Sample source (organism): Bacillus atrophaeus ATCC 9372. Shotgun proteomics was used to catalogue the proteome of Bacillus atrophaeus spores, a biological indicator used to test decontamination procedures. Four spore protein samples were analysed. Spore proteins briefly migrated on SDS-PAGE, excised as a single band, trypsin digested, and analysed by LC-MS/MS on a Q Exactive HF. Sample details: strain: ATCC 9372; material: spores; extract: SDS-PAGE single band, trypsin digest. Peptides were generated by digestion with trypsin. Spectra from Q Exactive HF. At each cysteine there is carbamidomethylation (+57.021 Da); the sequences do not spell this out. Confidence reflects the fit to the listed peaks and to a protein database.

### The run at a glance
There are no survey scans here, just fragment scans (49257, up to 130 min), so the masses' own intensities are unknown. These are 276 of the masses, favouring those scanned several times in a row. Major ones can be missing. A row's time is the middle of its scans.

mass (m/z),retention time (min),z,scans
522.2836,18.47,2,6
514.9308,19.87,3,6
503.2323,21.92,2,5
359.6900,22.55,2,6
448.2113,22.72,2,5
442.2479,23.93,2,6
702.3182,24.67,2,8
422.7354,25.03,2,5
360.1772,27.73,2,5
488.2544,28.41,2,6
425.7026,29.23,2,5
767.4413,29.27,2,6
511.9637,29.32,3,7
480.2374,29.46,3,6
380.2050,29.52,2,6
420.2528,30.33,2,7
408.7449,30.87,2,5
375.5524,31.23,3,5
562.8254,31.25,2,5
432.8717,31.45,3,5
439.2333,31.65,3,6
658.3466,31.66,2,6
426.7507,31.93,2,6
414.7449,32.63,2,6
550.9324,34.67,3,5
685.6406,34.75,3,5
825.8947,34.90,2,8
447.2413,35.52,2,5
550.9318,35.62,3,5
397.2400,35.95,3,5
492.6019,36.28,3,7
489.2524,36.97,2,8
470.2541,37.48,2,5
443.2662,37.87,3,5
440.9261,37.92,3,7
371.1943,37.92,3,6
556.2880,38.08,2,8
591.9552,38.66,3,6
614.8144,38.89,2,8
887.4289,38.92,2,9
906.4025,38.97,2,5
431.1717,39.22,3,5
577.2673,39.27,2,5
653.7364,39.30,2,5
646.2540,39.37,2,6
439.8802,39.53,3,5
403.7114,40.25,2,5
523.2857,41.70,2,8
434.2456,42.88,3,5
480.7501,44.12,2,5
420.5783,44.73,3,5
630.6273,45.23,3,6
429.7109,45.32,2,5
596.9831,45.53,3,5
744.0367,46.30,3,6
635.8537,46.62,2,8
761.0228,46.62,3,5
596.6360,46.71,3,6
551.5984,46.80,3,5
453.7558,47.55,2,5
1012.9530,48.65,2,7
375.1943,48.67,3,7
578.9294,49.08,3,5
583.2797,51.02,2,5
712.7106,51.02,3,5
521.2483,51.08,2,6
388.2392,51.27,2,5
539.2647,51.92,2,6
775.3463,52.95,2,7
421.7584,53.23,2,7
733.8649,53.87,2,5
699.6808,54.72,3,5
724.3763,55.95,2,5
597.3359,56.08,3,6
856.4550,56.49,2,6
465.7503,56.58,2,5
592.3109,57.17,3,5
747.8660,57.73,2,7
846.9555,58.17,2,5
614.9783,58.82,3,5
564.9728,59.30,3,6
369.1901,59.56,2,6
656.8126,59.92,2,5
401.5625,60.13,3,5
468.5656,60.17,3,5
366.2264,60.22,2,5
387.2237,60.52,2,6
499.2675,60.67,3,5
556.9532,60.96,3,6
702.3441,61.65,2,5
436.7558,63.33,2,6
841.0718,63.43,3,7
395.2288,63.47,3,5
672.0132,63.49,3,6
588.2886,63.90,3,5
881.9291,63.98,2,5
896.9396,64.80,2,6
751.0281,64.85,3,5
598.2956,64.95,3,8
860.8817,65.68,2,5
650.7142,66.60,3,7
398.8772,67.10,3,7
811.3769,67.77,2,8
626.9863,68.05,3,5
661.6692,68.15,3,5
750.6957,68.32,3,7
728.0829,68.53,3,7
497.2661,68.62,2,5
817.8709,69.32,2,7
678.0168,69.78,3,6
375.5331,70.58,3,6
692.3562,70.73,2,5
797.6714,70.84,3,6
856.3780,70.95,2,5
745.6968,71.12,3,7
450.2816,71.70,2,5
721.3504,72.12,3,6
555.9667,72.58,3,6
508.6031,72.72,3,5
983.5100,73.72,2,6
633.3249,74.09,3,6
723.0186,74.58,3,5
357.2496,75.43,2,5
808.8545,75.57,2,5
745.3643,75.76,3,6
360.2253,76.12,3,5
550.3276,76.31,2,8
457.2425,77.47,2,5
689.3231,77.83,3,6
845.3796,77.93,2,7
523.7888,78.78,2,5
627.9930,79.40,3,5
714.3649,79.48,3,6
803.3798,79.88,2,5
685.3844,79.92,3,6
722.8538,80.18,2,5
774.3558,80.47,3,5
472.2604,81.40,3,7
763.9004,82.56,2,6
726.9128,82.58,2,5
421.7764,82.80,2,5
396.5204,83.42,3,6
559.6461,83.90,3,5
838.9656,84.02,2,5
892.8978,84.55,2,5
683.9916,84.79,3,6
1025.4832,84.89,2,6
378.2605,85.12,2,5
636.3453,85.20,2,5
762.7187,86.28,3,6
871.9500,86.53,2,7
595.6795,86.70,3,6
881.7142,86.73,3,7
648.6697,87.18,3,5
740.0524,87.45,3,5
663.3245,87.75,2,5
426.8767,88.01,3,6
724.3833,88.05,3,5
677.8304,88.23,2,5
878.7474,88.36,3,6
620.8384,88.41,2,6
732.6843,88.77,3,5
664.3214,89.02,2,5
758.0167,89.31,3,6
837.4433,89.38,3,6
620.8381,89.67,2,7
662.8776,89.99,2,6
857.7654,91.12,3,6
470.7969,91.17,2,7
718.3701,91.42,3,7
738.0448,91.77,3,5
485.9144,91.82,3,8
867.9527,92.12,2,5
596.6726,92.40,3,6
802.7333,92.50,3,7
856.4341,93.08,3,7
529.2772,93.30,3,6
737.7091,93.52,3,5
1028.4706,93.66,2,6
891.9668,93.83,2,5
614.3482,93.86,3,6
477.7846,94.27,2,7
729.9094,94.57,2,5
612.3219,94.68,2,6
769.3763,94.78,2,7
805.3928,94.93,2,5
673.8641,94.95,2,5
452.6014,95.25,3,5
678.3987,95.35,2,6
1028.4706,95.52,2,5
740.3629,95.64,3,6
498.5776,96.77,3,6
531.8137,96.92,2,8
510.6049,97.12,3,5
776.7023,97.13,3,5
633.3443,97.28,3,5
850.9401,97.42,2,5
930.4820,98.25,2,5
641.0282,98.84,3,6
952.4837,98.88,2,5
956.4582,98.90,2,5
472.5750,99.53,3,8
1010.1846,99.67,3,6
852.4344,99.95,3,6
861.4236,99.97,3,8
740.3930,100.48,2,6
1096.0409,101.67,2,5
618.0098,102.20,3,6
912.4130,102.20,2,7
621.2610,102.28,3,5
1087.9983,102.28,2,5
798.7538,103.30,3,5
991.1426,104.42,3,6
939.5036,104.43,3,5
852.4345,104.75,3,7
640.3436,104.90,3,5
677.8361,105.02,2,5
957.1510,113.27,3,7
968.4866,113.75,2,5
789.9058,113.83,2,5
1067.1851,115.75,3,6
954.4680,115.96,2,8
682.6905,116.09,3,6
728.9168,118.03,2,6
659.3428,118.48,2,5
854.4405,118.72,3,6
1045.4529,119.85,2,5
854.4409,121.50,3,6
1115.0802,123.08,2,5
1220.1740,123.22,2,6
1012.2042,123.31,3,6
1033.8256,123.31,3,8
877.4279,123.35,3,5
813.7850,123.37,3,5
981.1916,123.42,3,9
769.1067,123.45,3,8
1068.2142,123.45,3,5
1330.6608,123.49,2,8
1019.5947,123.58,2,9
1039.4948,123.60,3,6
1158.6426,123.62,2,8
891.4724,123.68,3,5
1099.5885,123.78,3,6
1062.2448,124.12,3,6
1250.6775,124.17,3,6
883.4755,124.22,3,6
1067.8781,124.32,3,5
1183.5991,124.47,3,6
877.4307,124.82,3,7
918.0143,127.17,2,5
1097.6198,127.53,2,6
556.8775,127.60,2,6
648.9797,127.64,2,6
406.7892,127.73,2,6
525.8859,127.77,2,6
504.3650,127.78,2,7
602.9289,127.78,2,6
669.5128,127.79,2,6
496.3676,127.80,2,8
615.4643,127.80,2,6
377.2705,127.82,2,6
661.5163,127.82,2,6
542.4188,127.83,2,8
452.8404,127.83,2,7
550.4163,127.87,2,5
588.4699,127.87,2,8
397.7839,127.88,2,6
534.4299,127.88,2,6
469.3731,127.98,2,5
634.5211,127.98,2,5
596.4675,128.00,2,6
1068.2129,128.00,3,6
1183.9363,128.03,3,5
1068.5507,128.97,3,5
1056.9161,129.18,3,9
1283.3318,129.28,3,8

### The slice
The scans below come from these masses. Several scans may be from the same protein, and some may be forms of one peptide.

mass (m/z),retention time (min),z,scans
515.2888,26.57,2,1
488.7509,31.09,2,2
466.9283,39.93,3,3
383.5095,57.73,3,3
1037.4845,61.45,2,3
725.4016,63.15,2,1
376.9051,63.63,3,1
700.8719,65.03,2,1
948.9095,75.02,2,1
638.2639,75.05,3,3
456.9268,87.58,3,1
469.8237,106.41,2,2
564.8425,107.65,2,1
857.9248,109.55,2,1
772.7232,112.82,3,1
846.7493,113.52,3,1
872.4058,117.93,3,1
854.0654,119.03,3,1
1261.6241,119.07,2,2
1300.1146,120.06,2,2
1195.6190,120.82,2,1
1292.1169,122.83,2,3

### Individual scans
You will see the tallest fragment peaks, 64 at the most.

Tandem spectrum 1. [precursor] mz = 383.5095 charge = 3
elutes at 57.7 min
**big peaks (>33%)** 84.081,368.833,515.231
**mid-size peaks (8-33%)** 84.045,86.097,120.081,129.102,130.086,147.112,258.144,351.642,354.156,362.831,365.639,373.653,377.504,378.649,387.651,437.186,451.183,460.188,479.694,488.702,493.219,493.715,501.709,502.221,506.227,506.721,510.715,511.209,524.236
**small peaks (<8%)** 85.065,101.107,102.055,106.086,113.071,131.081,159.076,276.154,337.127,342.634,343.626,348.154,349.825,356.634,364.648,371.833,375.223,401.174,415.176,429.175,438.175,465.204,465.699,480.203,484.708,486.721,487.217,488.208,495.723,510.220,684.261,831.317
What each peak is:
147.112 → y1+ +K
276.154 → y2+ +E
375.223 → y3+ +V
495.723 → y8++
524.236 → y9++ +G
349.825 → y9+++
159.076 → b2+ +TG
129.102 → y1-H2O+
130.086 → y1-NH3+
258.144 → y2-H2O+
486.721 → y8-H2O++
515.231 → y9-H2O++
131.081 → a2+
377.504 → p-H2O+++
84.045 → Imm-E-H2O
84.081 → Imm-K-NH3
101.107 → Imm-K
102.055 → Imm-E
120.081 → Imm-F
Sequence: TGTVTFEVEK + a calcium ion in place of two protons (+37.947 Da) (site open)
ID confidence: fairly high

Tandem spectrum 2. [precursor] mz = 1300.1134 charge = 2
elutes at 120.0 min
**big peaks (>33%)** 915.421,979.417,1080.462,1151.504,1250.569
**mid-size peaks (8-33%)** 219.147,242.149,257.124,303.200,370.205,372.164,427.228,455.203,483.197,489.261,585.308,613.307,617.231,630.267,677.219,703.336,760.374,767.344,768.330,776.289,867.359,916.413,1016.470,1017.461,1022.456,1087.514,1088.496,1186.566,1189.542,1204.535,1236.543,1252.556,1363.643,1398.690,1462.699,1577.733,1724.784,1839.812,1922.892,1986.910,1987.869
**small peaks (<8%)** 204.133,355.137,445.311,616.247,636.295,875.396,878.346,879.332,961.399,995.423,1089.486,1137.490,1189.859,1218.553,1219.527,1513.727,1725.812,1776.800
What each peak is:
204.133 → y2+ +GK
303.200 → y3+ +V
489.261 → y5+ +GE
636.295 → y6+ +M[Oxidation]
767.344 → y7+ +M
979.417 → y9+ +PD
1080.462 → y10+ +T
1151.504 → y11+ +A
1250.569 → y12+ +V
1363.643 → y13+ +I
1462.699 → y14+ +V
1577.733 → y15+ +D
1724.784 → y16+ +F
1839.812 → y17+ +D
1986.910 → y18+ +F
242.149 → b2+ +IQ
370.205 → b3+ +Q
427.228 → b4+ +G
613.307 → b5+ +W
760.374 → b6+ +F
875.396 → b7+ +D
1022.456 → b8+ +F
1137.490 → b9+ +D
1236.543 → b10+ +V
703.336 → y7-CH4SO+
915.421 → y9-CH4SO+
961.399 → y9-H2O+
1016.470 → y10-CH4SO+
1186.566 → y12-CH4SO+
1218.553 → b10-H2O+
1219.527 → b10-NH3+
585.308 → a5+
257.124 → int. QQ
372.164 → int. QGW
677.219 → int. PDMM[Oxidation]GE
Sequence: IQQGWFDFDVIVATPDMM[Oxidation]GEVGK
ID confidence: fairly high

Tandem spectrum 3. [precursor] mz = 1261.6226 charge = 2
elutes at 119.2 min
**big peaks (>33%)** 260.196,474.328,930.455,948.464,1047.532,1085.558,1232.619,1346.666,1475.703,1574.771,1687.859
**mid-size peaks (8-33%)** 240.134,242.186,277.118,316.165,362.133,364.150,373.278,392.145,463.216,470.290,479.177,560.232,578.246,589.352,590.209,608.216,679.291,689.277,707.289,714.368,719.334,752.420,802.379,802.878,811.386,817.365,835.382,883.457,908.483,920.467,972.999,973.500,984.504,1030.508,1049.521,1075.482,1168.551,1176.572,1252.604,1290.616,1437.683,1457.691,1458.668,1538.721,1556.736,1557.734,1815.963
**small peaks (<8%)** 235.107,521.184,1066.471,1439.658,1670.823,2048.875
What each peak is:
260.196 → y2+ +LK
373.278 → y3+ +I
474.328 → y4+ +T
589.352 → y5+ +D
752.420 → y6+ +Y
883.457 → y7+ +M
984.504 → y8+ +T
1085.558 → y9+ +T
1232.619 → y10+ +F
1346.666 → y11+ +N
1475.703 → y12+ +E
1574.771 → y13+ +V
1687.859 → y14+ +L
1815.963 → y15+ +K
908.483 → y15++
972.999 → y16++ +E
1030.508 → y17++ +D
463.216 → b4+
578.246 → b5+ +D
707.289 → b6+ +E
835.382 → b7+ +K
948.464 → b8+ +L
1047.532 → b9+ +V
1176.572 → b10+ +E
1290.616 → b11+ +N
1437.683 → b12+ +F
1538.721 → b13+ +T
1075.482 → b18++
242.186 → y2-H2O+
1457.691 → y12-H2O+
1458.668 → y12-NH3+
1557.734 → y13-NH3+
1670.823 → y14-NH3+
316.165 → b3-H2O+
560.232 → b5-H2O+
689.277 → b6-H2O+
817.365 → b7-H2O+
930.455 → b8-H2O+
811.386 → b14-H2O++
1066.471 → b18-H2O++
679.291 → a6+
920.467 → a8+
1252.604 → p-H2O++
235.107 → int. SF
277.118 → int. FE
364.150 → int. SFE
392.145 → int. FED
479.177 → int. SFED
521.184 → int. FEDE
973.500 → y16++ iso1
Sequence: VSFEDEKLVENFTTMYDTILK
ID confidence: high

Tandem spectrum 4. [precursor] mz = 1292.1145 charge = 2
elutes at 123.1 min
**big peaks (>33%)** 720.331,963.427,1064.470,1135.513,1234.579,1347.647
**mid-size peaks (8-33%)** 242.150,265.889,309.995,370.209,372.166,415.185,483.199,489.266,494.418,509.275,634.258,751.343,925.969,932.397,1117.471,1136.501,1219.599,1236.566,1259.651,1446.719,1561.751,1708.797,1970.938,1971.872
Compared with scan 2, the neutral mass is about 16.00 Da lighter. Shared peaks include scan 2's b2+, b3+, b10+ and y5+. Moved by the same mass: that scan's y7+ to 751.343, y9+ to 963.427, y10+ to 1064.470, y11+ to 1135.513, y12+ to 1234.579.
What each peak is:
489.266 → y5+
751.343 → y7+ +MM
963.427 → y9+ +PD
1064.470 → y10+ +T
1135.513 → y11+ +A
1234.579 → y12+ +V
1347.647 → y13+ +I
1446.719 → y14+ +V
1561.751 → y15+ +D
1708.797 → y16+ +F
1970.938 → y18+ +FD
242.150 → b2+ +IQ
370.209 → b3+ +Q
1236.566 → b10+
372.166 → int. QGW
Sequence: IQQGWFDFDVIVATPDMMGEVGK
ID confidence: high

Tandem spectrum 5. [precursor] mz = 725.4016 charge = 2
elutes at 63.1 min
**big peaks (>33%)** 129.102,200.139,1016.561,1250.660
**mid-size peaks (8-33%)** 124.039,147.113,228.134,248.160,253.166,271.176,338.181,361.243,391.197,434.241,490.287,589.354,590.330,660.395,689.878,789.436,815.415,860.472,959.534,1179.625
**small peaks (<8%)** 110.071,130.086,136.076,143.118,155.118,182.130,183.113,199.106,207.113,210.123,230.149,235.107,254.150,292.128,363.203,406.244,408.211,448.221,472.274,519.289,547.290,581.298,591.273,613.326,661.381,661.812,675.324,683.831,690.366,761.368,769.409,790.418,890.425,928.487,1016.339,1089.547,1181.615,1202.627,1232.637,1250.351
What each peak is:
147.113 → y1+ +K
248.160 → y2+ +T
361.243 → y3+ +L
490.287 → y4+ +E
589.354 → y5+ +V
660.395 → y6+ +A
789.436 → y7+ +E
860.472 → y8+ +A
959.534 → y9+ +V
1016.561 → y10+ +G
1179.625 → y11+ +Y
1250.660 → y12+ +A
689.878 → y13++ +K
200.139 → b2+ +AK
271.176 → b3+ +A
434.241 → b4+ +Y
590.330 → b6+ +GV
790.418 → b8+ +AE
1089.547 → b11+ +AVE
1202.627 → b12+ +L
129.102 → y1-H2O+
130.086 → y1-NH3+
230.149 → y2-H2O+
472.274 → y4-H2O+
1232.637 → y12-H2O+
182.130 → b2-H2O+
183.113 → b2-NH3+
253.166 → b3-H2O+
254.150 → b3-NH3+
406.244 → a4+
207.113 → int. AY-CO
228.134 → int. GVA
235.107 → int. AY
292.128 → int. AYG
363.203 → int. KAY
391.197 → int. AYGV
136.076 → Imm-Y
Sequence: AKAYGVAEAVELTK
ID confidence: high

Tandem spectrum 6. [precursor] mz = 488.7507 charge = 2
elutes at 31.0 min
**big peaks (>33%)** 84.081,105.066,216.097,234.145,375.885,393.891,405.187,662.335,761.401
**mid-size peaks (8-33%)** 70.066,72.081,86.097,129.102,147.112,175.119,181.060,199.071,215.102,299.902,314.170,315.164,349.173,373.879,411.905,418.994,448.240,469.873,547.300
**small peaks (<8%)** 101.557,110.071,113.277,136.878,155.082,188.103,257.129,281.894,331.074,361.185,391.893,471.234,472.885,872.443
What each peak is:
147.112 → y1+ +K
234.145 → y2+ +S
349.173 → y3+ +D
448.240 → y4+ +V
662.335 → y6+ +DV
761.401 → y7+ +V
216.097 → b2+ +SQ
315.164 → b3+ +V
129.102 → y1-H2O+
872.443 → y8-NH3+
199.071 → b2-NH3+
188.103 → a2+
314.170 → int. VDV
72.081 → Imm-V
84.081 → Imm-K-NH3
Sequence: SQVDVVDSK
ID confidence: high

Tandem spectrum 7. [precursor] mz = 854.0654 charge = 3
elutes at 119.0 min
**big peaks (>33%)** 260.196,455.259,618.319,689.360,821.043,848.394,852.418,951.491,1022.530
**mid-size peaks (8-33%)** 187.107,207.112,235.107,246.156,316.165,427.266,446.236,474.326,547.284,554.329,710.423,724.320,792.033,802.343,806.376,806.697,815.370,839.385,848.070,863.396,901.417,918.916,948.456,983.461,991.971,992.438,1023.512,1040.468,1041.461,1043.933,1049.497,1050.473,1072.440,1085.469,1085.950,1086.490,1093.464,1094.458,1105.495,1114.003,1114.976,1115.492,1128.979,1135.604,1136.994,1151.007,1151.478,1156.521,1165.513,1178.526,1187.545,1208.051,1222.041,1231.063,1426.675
Compared with scan 3, the neutral mass is about 37.94 Da heavier. Recurring here: scan 3's b8+, y2+ and y4+. Shifted by that mass, divided by the ion's charge: scan 3's b18++ to 1094.458, y16++ to 991.971, y17++ to 1049.497.
What each peak is:
260.196 → y2+ +LK
474.326 → y4+ +TI
863.396 → y14++
991.971 → y16++ +EK
1049.497 → y17++ +D
1114.003 → y18++ +E
1187.545 → y19++ +F
792.033 → y19+++
1231.063 → y20++ +S
821.043 → y20+++
187.107 → b2+ +VS
948.456 → b8+
839.385 → b14++
1043.933 → b17++ +MYD
1094.458 → b18++ +T
1151.007 → b19++ +I
983.461 → y16-NH3++
1040.468 → y17-H2O++
1105.495 → y18-NH3++
1178.526 → y19-H2O++
1222.041 → y20-H2O++
316.165 → b3-H2O+
1085.469 → b18-H2O++
1085.950 → b18-NH3++
848.070 → p-H2O+++
848.394 → p-NH3+++
Sequence: VSFEDEKLVENFTTMYDTILK, carrying a calcium ion in place of two protons (+37.947 Da) at an undetermined site
ID confidence: fairly high

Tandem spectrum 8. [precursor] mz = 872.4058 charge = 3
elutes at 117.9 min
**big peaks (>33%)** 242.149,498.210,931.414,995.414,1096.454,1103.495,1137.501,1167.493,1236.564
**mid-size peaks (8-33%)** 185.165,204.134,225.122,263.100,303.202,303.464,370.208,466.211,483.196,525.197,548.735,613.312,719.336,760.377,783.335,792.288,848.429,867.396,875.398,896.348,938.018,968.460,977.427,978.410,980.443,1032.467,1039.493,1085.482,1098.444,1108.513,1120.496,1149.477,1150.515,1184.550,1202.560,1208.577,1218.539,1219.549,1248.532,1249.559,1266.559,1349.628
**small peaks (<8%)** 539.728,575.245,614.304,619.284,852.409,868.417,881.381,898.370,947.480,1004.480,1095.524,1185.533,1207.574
Against scan 2, the neutral mass is about 15.98 Da heavier. The peaks in common include that scan's b3+, b5+, b6+, b7+, b9+, b10+, y2+ and y3+. Moved by the same mass: scan 2's y7+ to 783.335, y9+ to 995.414, y10+ to 1096.454, y11+ to 1167.493, y12+ to 1266.559.
What each peak is:
204.134 → y2+ +GK
303.202 → y3+ +V
783.335 → y7+
898.370 → y8+ +D
995.414 → y9+ +P
498.210 → y9++
1096.454 → y10+ +T
548.735 → y10++
1167.493 → y11+ +A
1266.559 → y12+ +V
242.149 → b2+ +IQ
370.208 → b3+ +Q
613.312 → b5+ +GW
760.377 → b6+ +F
875.398 → b7+ +D
1137.501 → b9+ +FD
1236.564 → b10+ +V
1349.628 → b11+ +I
619.284 → y6-NH3+
719.336 → y7-CH4SO+
931.414 → y9-CH4SO+
466.211 → y9-CH4SO++
1032.467 → y10-CH4SO+
539.728 → y10-H2O++
1103.495 → y11-CH4SO+
1149.477 → y11-H2O+
575.245 → y11-H2O++
1249.559 → y12-NH3+
225.122 → b2-NH3+
1218.539 → b10-H2O+
1219.549 → b10-NH3+
1208.577 → a10+
263.100 → int. FD
525.197 → int. FDFD
Sequence: IQQGWFDFDVIVATPDM[Oxidation]M[Oxidation]GEVGK
ID confidence: fairly high

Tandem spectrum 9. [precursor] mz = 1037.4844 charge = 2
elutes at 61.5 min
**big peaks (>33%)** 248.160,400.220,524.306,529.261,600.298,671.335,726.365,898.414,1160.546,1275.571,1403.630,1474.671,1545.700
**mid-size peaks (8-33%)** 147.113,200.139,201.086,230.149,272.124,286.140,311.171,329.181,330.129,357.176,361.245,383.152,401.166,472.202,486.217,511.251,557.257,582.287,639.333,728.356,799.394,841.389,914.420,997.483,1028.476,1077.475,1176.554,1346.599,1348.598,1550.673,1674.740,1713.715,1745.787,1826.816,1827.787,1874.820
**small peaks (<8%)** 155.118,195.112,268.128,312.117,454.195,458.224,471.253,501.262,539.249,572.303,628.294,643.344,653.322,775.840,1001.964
What each peak is:
147.113 → y1+ +K
248.160 → y2+ +T
361.245 → y3+ +I
524.306 → y4+ +Y
639.333 → y5+ +D
726.365 → y6+ +S
841.389 → y7+ +D
898.414 → y8+ +G
997.483 → y9+ +V
1160.546 → y10+ +Y
1275.571 → y11+ +D
1346.599 → y12+ +A
1403.630 → y13+ +G
1474.671 → y14+ +A
1545.700 → y15+ +A
1674.740 → y16+ +E
1745.787 → y17+ +A
1874.820 → y18+ +E
1001.964 → y19++ +K
200.139 → b2+ +AK
329.181 → b3+ +E
400.220 → b4+ +A
529.261 → b5+ +E
600.298 → b6+ +A
671.335 → b7+ +A
728.356 → b8+ +G
799.394 → b9+ +A
914.420 → b10+ +D
1077.475 → b11+ +Y
539.249 → b11++
1176.554 → b12+ +V
1348.598 → b14+ +GD
1550.673 → b16+ +SD
775.840 → b16++
1713.715 → b17+ +Y
1826.816 → b18+ +I
230.149 → y2-H2O+
311.171 → b3-H2O+
511.251 → b5-H2O+
582.287 → b6-H2O+
653.322 → b7-H2O+
501.262 → a5+
572.303 → a6+
643.344 → a7+
1028.476 → p-H2O++
201.086 → int. EA
272.124 → int. AEA
312.117 → int. EAE-H2O
330.129 → int. EAE
401.166 → int. EAEA
458.224 → int. KEAE
Sequence: AKEAEAAGADYVGDSDYITK
ID confidence: high

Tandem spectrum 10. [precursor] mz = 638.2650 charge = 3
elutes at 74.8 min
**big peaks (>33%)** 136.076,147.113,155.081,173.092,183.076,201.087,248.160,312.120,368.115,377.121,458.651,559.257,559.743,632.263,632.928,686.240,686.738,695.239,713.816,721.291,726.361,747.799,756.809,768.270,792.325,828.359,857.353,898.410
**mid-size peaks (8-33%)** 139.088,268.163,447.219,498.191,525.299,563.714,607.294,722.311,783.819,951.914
What each peak is:
147.113 → y1+ +K
248.160 → y2+ +T
726.361 → y6+
898.410 → y8+ +GD
721.291 → y13++
756.809 → y14++ +A
792.325 → y15++ +A
201.087 → b2+ +EA
747.799 → y14-H2O++
783.819 → y15-NH3++
183.076 → b2-H2O+
312.120 → b3-H2O+
173.092 → a2+
632.263 → p-H2O+++
136.076 → Imm-Y
Sequence: EAEAAGADYVGDSDYITK plus a calcium ion in place of two protons (+37.947 Da), site not determined
ID confidence: low

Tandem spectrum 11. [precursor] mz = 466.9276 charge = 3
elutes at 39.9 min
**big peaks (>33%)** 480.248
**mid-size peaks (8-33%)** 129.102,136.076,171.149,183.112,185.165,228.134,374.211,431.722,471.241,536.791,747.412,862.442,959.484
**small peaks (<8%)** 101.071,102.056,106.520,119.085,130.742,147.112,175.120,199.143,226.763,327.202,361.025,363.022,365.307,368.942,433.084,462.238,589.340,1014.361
What each peak is:
175.120 → y1+ +R
589.340 → y5+
747.412 → y7+ +GT
374.211 → y7++
862.442 → y8+ +N[Deamidated]
431.722 → y8++
959.484 → y9+ +P
480.248 → y9++
536.791 → y10++ +L
228.134 → b3+ +GAV
327.202 → b4+ +V
471.241 → y9-H2O++
101.071 → a2+
171.149 → int. VV-CO
199.143 → int. VV
Sequence: GAVVLPN[Deamidated]GTGKTQR
ID confidence: high

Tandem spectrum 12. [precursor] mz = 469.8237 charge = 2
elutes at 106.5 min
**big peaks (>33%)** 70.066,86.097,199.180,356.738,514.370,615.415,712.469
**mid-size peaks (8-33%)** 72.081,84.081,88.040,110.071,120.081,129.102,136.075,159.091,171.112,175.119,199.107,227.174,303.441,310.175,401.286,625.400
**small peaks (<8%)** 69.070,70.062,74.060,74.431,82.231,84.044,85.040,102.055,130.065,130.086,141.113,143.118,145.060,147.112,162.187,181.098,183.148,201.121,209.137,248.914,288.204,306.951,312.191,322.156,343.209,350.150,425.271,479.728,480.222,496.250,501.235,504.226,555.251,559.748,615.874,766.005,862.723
What each peak is:
175.119 → y1+ +R
288.204 → y2+ +L
401.286 → y3+ +L
514.370 → y4+ +L
615.415 → y5+ +T
712.469 → y6+ +P
356.738 → y6++
227.174 → b2+ +LL
425.271 → b4+ +PT
199.180 → a2+
171.112 → int. PT-CO
181.098 → int. PT-H2O
199.107 → int. PT
312.191 → int. LPT
70.066 → Imm-P
74.060 → Imm-T
86.097 → Imm-L/I
Sequence: LLPTLLLR
ID confidence: high

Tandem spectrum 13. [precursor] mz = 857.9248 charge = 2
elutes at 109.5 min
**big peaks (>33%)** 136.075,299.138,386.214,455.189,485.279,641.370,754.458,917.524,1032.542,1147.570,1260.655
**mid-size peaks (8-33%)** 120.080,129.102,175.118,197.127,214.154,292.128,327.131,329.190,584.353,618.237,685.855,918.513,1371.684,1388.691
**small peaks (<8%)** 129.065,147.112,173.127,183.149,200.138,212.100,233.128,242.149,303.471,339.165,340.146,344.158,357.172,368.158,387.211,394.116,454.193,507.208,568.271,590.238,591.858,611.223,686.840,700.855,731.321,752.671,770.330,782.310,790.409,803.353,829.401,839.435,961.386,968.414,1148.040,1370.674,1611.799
What each peak is:
175.118 → y1+ +R
329.190 → y3+ +PG
386.214 → y4+ +G
485.279 → y5+ +V
584.353 → y6+ +V
641.370 → y7+ +G
754.458 → y8+ +L
917.524 → y9+ +Y
1032.542 → y10+ +D
1147.570 → y11+ +D
1260.655 → y12+ +I
1388.691 → y13+ +Q
327.131 → b2+ +YY
455.189 → b3+ +Q
568.271 → b4+ +I
961.386 → b7+ +DDY
1370.674 → y13-H2O+
1371.684 → y13-NH3+
685.855 → y13-H2O++
299.138 → a2+
212.100 → int. GPG
214.154 → int. QI-CO
242.149 → int. QI
292.128 → int. YQ
507.208 → int. IDDY
136.075 → Imm-Y
Sequence: YYQIDDYLGVVGPGR
ID confidence: high

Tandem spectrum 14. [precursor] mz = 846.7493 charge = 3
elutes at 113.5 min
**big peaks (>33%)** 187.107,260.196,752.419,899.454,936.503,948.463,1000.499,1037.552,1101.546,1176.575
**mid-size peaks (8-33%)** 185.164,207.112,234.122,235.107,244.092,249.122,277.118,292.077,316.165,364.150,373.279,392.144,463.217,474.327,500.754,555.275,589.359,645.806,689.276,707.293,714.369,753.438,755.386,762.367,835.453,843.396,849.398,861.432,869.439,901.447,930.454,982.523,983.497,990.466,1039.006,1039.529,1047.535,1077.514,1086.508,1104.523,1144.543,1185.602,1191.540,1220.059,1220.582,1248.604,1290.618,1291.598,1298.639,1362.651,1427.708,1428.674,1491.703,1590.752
Compared with scan 3, this peptide measures about 16.00 Da heavier. Recurring here: that scan's b9+, b10+, b11+, y2+, y3+, y4+, y5+ and y6+. Shifted by that mass: scan 3's y7+ to 899.454, y8+ to 1000.499, y9+ to 1101.546, y10+ to 1248.604, y11+ to 1362.651.
What each peak is:
260.196 → y2+ +LK
373.279 → y3+ +I
474.327 → y4+ +T
589.359 → y5+ +D
752.419 → y6+ +Y
899.454 → y7+ +M[Oxidation]
1000.499 → y8+ +T
500.754 → y8++
1101.546 → y9+ +T
1248.604 → y10+ +F
1362.651 → y11+ +N
1491.703 → y12+ +E
1590.752 → y13+ +V
187.107 → b2+ +VS
463.217 → b4+ +FE
707.293 → b6+ +DE
948.463 → b8+ +KL
1047.535 → b9+ +V
1176.575 → b10+ +E
1290.618 → b11+ +N
645.806 → b11++
835.453 → y7-CH4SO+
936.503 → y8-CH4SO+
1037.552 → y9-CH4SO+
1427.708 → y12-CH4SO+
316.165 → b3-H2O+
689.276 → b6-H2O+
930.454 → b8-H2O+
207.112 → int. SF-CO
235.107 → int. SF
244.092 → int. EN
249.122 → int. FT
277.118 → int. FE
364.150 → int. SFE
392.144 → int. FED
Sequence: VSFEDEKLVENFTTM[Oxidation]YDTILK
ID confidence: high

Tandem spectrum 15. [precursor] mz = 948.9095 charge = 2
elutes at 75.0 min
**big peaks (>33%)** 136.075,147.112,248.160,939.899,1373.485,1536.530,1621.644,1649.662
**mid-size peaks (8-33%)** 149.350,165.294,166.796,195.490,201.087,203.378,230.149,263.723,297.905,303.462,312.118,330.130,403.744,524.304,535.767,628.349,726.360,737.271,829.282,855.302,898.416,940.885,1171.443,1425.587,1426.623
Relative to scan 9, the neutral mass is about 177.15 Da lighter. The peaks in common include scan 9's y1+, y2+, y4+, y6+ and y8+. Moved by the same mass: that scan's b10+ to 737.271 (b8+ here), b14+ to 1171.443 (b12+ here), b18+ to 1649.662 (b16+ here).
What each peak is:
147.112 → y1+ +K
248.160 → y2+ +T
524.304 → y4+ +YI
726.360 → y6+ +SD
898.416 → y8+ +GD
1425.587 → y13+
201.087 → b2+ +EA
330.130 → b3+ +E
737.271 → b8+
1171.443 → b12+
1373.485 → b14+ +SD
1649.662 → b16+ +YI
230.149 → y2-H2O+
312.118 → b3-H2O+
939.899 → p-H2O++
136.075 → Imm-Y
Sequence: EAEAAGADYVGDSDYITK with a sodium ion in place of a proton (+21.982 Da); the site is not settled
ID confidence: fairly high

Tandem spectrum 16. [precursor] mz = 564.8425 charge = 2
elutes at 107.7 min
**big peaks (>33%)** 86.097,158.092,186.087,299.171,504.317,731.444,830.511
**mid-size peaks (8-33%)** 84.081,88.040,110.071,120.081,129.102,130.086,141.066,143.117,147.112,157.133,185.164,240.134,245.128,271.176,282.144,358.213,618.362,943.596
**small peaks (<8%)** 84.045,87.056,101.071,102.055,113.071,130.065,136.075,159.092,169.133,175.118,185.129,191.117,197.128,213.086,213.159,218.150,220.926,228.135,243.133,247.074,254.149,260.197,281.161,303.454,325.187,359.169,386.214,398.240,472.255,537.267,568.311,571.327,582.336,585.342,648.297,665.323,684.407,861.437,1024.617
What each peak is:
147.112 → y1+ +K
260.197 → y2+ +L
504.317 → y4+ +PF
618.362 → y5+ +N
731.444 → y6+ +L
830.511 → y7+ +V
943.596 → y8+ +L
186.087 → b2+ +NA
299.171 → b3+ +L
398.240 → b4+ +V
129.102 → y1-H2O+
130.086 → y1-NH3+
281.161 → b3-H2O+
282.144 → b3-NH3+
87.056 → a1+
158.092 → a2+
271.176 → a3+
157.133 → int. AL-CO
185.129 → int. AL
185.164 → int. LV-CO
213.159 → int. LV
228.135 → int. LN
245.128 → int. PF
325.187 → int. LNP
358.213 → int. PFL
359.169 → int. NPF
472.255 → int. LNPF
84.081 → Imm-K-NH3
86.097 → Imm-L/I
120.081 → Imm-F
Sequence: NALVLNPFLK
ID confidence: high

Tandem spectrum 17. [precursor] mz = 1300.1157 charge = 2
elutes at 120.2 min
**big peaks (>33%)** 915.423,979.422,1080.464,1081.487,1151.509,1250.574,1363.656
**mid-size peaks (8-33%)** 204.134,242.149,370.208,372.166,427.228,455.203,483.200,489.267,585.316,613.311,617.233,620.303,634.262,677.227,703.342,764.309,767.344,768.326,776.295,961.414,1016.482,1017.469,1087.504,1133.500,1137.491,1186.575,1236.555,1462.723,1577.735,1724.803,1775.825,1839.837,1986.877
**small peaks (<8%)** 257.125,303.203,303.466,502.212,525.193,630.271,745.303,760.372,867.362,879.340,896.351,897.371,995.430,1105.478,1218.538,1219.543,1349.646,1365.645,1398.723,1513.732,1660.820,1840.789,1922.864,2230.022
Same precursor as scan 2 and at about the same time. A modification may sit on another residue here, which would move the fragments between the two sites. The peaks in common include that scan's y10+, y11+, y12+, y13+, y14+, y15+, y16+ and y17+.
What each peak is:
204.134 → y2+ +GK
303.203 → y3+ +V
489.267 → y5+ +GE
620.303 → y6+ +M
767.344 → y7+ +M[Oxidation]
979.422 → y9+ +PD
1080.464 → y10+ +T
1151.509 → y11+ +A
1250.574 → y12+ +V
1363.656 → y13+ +I
1462.723 → y14+ +V
1577.735 → y15+ +D
1724.803 → y16+ +F
1839.837 → y17+ +D
2230.022 → y20+ +GWF
242.149 → b2+ +IQ
370.208 → b3+ +Q
427.228 → b4+ +G
613.311 → b5+ +W
760.372 → b6+ +F
1137.491 → b9+ +DFD
1236.555 → b10+ +V
1349.646 → b11+ +I
703.342 → y7-CH4SO+
915.423 → y9-CH4SO+
961.414 → y9-H2O+
1087.504 → y11-CH4SO+
1133.500 → y11-H2O+
1186.575 → y12-CH4SO+
1398.723 → y14-CH4SO+
1660.820 → y16-CH4SO+
1218.538 → b10-H2O+
1219.543 → b10-NH3+
585.316 → a5+
257.125 → int. QQ
372.166 → int. QGW
525.193 → int. FDFD
677.227 → int. PDM[Oxidation]MGE
Sequence: IQQGWFDFDVIVATPDM[Oxidation]MGEVGK
ID confidence: fairly high

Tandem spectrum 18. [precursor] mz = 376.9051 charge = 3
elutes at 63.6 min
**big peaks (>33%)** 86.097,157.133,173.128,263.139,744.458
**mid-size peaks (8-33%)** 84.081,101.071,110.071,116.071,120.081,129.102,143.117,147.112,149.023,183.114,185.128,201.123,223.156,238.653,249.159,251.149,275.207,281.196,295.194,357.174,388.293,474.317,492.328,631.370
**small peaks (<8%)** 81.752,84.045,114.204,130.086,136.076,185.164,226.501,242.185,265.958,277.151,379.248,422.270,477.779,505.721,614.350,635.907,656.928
What each peak is:
147.112 → y1+ +K
275.207 → y2+ +K
388.293 → y3+ +L
631.370 → y5+ +NE
744.458 → y6+ +L
422.270 → y7++ +V
185.128 → b2+ +AL
129.102 → y1-H2O+
130.086 → y1-NH3+
614.350 → y5-NH3+
157.133 → a2+
357.174 → int. LNE
84.045 → Imm-E-H2O
84.081 → Imm-K-NH3
86.097 → Imm-L/I
Sequence: ALTVLNELKK
ID confidence: high

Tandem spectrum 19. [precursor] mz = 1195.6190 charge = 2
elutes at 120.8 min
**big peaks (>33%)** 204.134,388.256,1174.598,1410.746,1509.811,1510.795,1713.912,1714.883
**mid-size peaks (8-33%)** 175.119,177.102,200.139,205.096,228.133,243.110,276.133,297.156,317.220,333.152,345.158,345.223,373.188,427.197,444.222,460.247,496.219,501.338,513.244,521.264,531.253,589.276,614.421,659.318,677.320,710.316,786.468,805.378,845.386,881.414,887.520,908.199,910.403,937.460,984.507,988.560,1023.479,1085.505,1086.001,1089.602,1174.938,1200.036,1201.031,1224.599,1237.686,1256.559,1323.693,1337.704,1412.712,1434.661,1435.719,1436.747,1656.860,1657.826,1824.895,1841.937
What each peak is:
204.134 → y2+ +GK
317.220 → y3+ +I
388.256 → y4+ +A
501.338 → y5+ +I
614.421 → y6+ +I
786.468 → y8+ +GD
887.520 → y9+ +T
988.560 → y10+ +T
1089.602 → y11+ +T
1323.693 → y13+ +SF
1410.746 → y14+ +S
1509.811 → y15+ +V
1656.860 → y16+ +F
1713.912 → y17+ +G
1841.937 → y18+ +Q
205.096 → b2+ +GF
276.133 → b3+ +A
677.320 → b7+
881.414 → b9+ +GF
345.158 → b4-H2O+
531.253 → b6-H2O+
659.318 → b7-H2O+
177.102 → a2+
200.139 → int. VQ-CO
228.133 → int. VQ
333.152 → int. QGF
Sequence: GFASSVQGFVSSFTTTGDIIAIGK
ID confidence: high

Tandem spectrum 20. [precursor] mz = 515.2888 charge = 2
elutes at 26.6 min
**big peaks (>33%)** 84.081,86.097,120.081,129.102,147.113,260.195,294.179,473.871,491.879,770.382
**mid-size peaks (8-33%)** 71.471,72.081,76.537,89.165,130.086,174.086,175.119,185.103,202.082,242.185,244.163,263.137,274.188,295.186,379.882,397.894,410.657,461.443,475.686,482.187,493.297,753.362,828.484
What each peak is:
147.113 → y1+ +K
260.195 → y2+ +L
828.484 → y7+
202.082 → b2+ +NS
770.382 → b7+
129.102 → y1-H2O+
130.086 → y1-NH3+
242.185 → y2-H2O+
753.362 → b7-NH3+
174.086 → a2+
84.081 → Imm-K-NH3
86.097 → Imm-L/I
Sequence: NSSIRPDLK
ID confidence: fairly high

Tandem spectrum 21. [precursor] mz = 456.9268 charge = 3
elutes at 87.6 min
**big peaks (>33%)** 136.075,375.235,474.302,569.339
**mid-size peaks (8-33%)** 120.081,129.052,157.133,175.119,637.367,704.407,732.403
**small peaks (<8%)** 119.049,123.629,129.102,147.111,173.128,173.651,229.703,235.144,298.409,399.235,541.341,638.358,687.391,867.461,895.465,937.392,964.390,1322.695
What each peak is:
175.119 → y1+ +R
375.235 → y3+ +SL
474.302 → y4+ +V
637.367 → y5+ +Y
399.235 → b3+ +RLE
569.339 → b5+ +LG
732.403 → b6+ +Y
895.465 → b7+ +Y
541.341 → a5+
704.407 → a6+
136.075 → Imm-Y
Sequence: RLELGYYVSLR
ID confidence: high

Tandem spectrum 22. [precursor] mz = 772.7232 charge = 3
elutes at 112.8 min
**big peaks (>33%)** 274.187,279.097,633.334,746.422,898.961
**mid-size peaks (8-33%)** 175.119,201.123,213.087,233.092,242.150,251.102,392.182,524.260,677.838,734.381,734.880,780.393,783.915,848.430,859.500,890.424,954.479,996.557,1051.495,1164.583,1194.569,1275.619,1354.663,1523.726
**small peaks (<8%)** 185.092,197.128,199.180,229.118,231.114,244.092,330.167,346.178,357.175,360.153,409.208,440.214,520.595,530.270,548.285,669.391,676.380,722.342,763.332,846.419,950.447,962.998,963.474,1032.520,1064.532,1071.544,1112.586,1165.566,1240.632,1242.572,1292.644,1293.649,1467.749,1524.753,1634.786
What each peak is:
175.119 → y1+ +R
274.187 → y2+ +V
633.334 → y5+ +PFD
746.422 → y6+ +L
859.500 → y7+ +I
996.557 → y8+ +H
1240.632 → y10+ +ED
1354.663 → y11+ +N
677.838 → y11++
1467.749 → y12+ +L
734.381 → y12++
783.915 → y13++ +V
848.430 → y14++ +E
898.961 → y15++ +T
962.998 → y16++ +Q
279.097 → b2+ +YD
392.182 → b3+ +L
954.479 → y16-NH3++
251.102 → a2+
201.123 → int. DL-CO
229.118 → int. DL
242.150 → int. LQ
244.092 → int. NE
330.167 → int. TEV
357.175 → int. DLQ
360.153 → int. PFD
734.880 → y12++ iso1
Sequence: YDLQTEVLNEDHILPFDVR
ID confidence: high

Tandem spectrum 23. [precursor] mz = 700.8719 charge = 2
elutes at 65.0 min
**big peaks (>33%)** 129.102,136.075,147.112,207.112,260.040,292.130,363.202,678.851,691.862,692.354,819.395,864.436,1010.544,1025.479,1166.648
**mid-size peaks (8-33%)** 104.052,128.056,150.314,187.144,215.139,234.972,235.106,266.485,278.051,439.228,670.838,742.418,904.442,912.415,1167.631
What each peak is:
147.112 → y1+ +K
1010.544 → y9+
1166.648 → y11+ +GV
235.106 → b2+ +AY
292.130 → b3+ +G
912.415 → b9+
1025.479 → b10+ +L
129.102 → y1-H2O+
207.112 → a2+
691.862 → p-H2O++
692.354 → p-NH3++
136.075 → Imm-Y
Sequence: AYGVAEAVELTKK, carrying a sodium ion in place of a proton (+21.982 Da) at an undetermined site
ID confidence: fairly high

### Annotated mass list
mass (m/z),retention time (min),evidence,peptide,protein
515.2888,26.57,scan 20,NSSIRPDLK,adenine deaminase (A0ABM5LTD1)
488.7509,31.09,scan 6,SQVDVVDSK,adenine deaminase (A0ABM5LTD1)
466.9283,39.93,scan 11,GAVVLPN[Deamidated]GTGKTQR,rplA
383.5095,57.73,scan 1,"TGTVTFEVEK and a calcium ion in place of two protons (+37.947 Da), position not fixed by the fragments",rplA
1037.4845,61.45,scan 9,AKEAEAAGADYVGDSDYITK,rplA
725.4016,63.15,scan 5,AKAYGVAEAVELTK,rplA
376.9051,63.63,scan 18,ALTVLNELKK,adenine deaminase (A0ABM5LTD1)
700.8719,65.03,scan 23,AYGVAEAVELTKK with a sodium ion in place of a proton (+21.982 Da) (unlocalised),rplA
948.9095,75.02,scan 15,EAEAAGADYVGDSDYITK with a sodium ion in place of a proton (+21.982 Da); the site is not settled,rplA
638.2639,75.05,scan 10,"EAEAAGADYVGDSDYITK plus a calcium ion in place of two protons (+37.947 Da), site not determined (only a guess)","rplA, if the peptide is right"
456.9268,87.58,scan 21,RLELGYYVSLR,adenine deaminase (A0ABM5LTD1)
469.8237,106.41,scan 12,LLPTLLLR,adenine deaminase (A0ABM5LTD1)
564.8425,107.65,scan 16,NALVLNPFLK,adenine deaminase (A0ABM5LTD1)
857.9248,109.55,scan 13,YYQIDDYLGVVGPGR,adenine deaminase (A0ABM5LTD1)
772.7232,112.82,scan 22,YDLQTEVLNEDHILPFDVR,adenine deaminase (A0ABM5LTD1)
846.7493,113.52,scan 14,VSFEDEKLVENFTTM[Oxidation]YDTILK,rplA
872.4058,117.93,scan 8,IQQGWFDFDVIVATPDM[Oxidation]M[Oxidation]GEVGK,rplA
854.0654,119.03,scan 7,"VSFEDEKLVENFTTMYDTILK, carrying a calcium ion in place of two protons (+37.947 Da) at an undetermined site",rplA
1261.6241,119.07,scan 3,VSFEDEKLVENFTTMYDTILK,rplA
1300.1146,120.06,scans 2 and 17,IQQGWFDFDVIVATPDMM[Oxidation]GEVGK,rplA
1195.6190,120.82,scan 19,GFASSVQGFVSSFTTTGDIIAIGK,adenine deaminase (A0ABM5LTD1)
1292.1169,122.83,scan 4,IQQGWFDFDVIVATPDMMGEVGK,rplA

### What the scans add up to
- Scans 1, 2, 3, 4, 5, 7, 8, 9, 11, 14, 15, 17 and 23: 8 peptides of Large ribosomal subunit protein uL1 (rplA, A0ABM5M3P5). These scans cover residues 18-32, 61-74, 84-126, 142-151 and 178-198 of its 232 residues. Scan 10 may belong here too.
- Scans 6, 12, 13, 16, 18, 19, 20, 21 and 22: 9 peptides of adenine deaminase (BATR1942_00810, A0ABM5LTD1). These scans cover residues 15-41, 127-136, 147-165, 242-261, 323-337 and 452-475 of its 580 residues.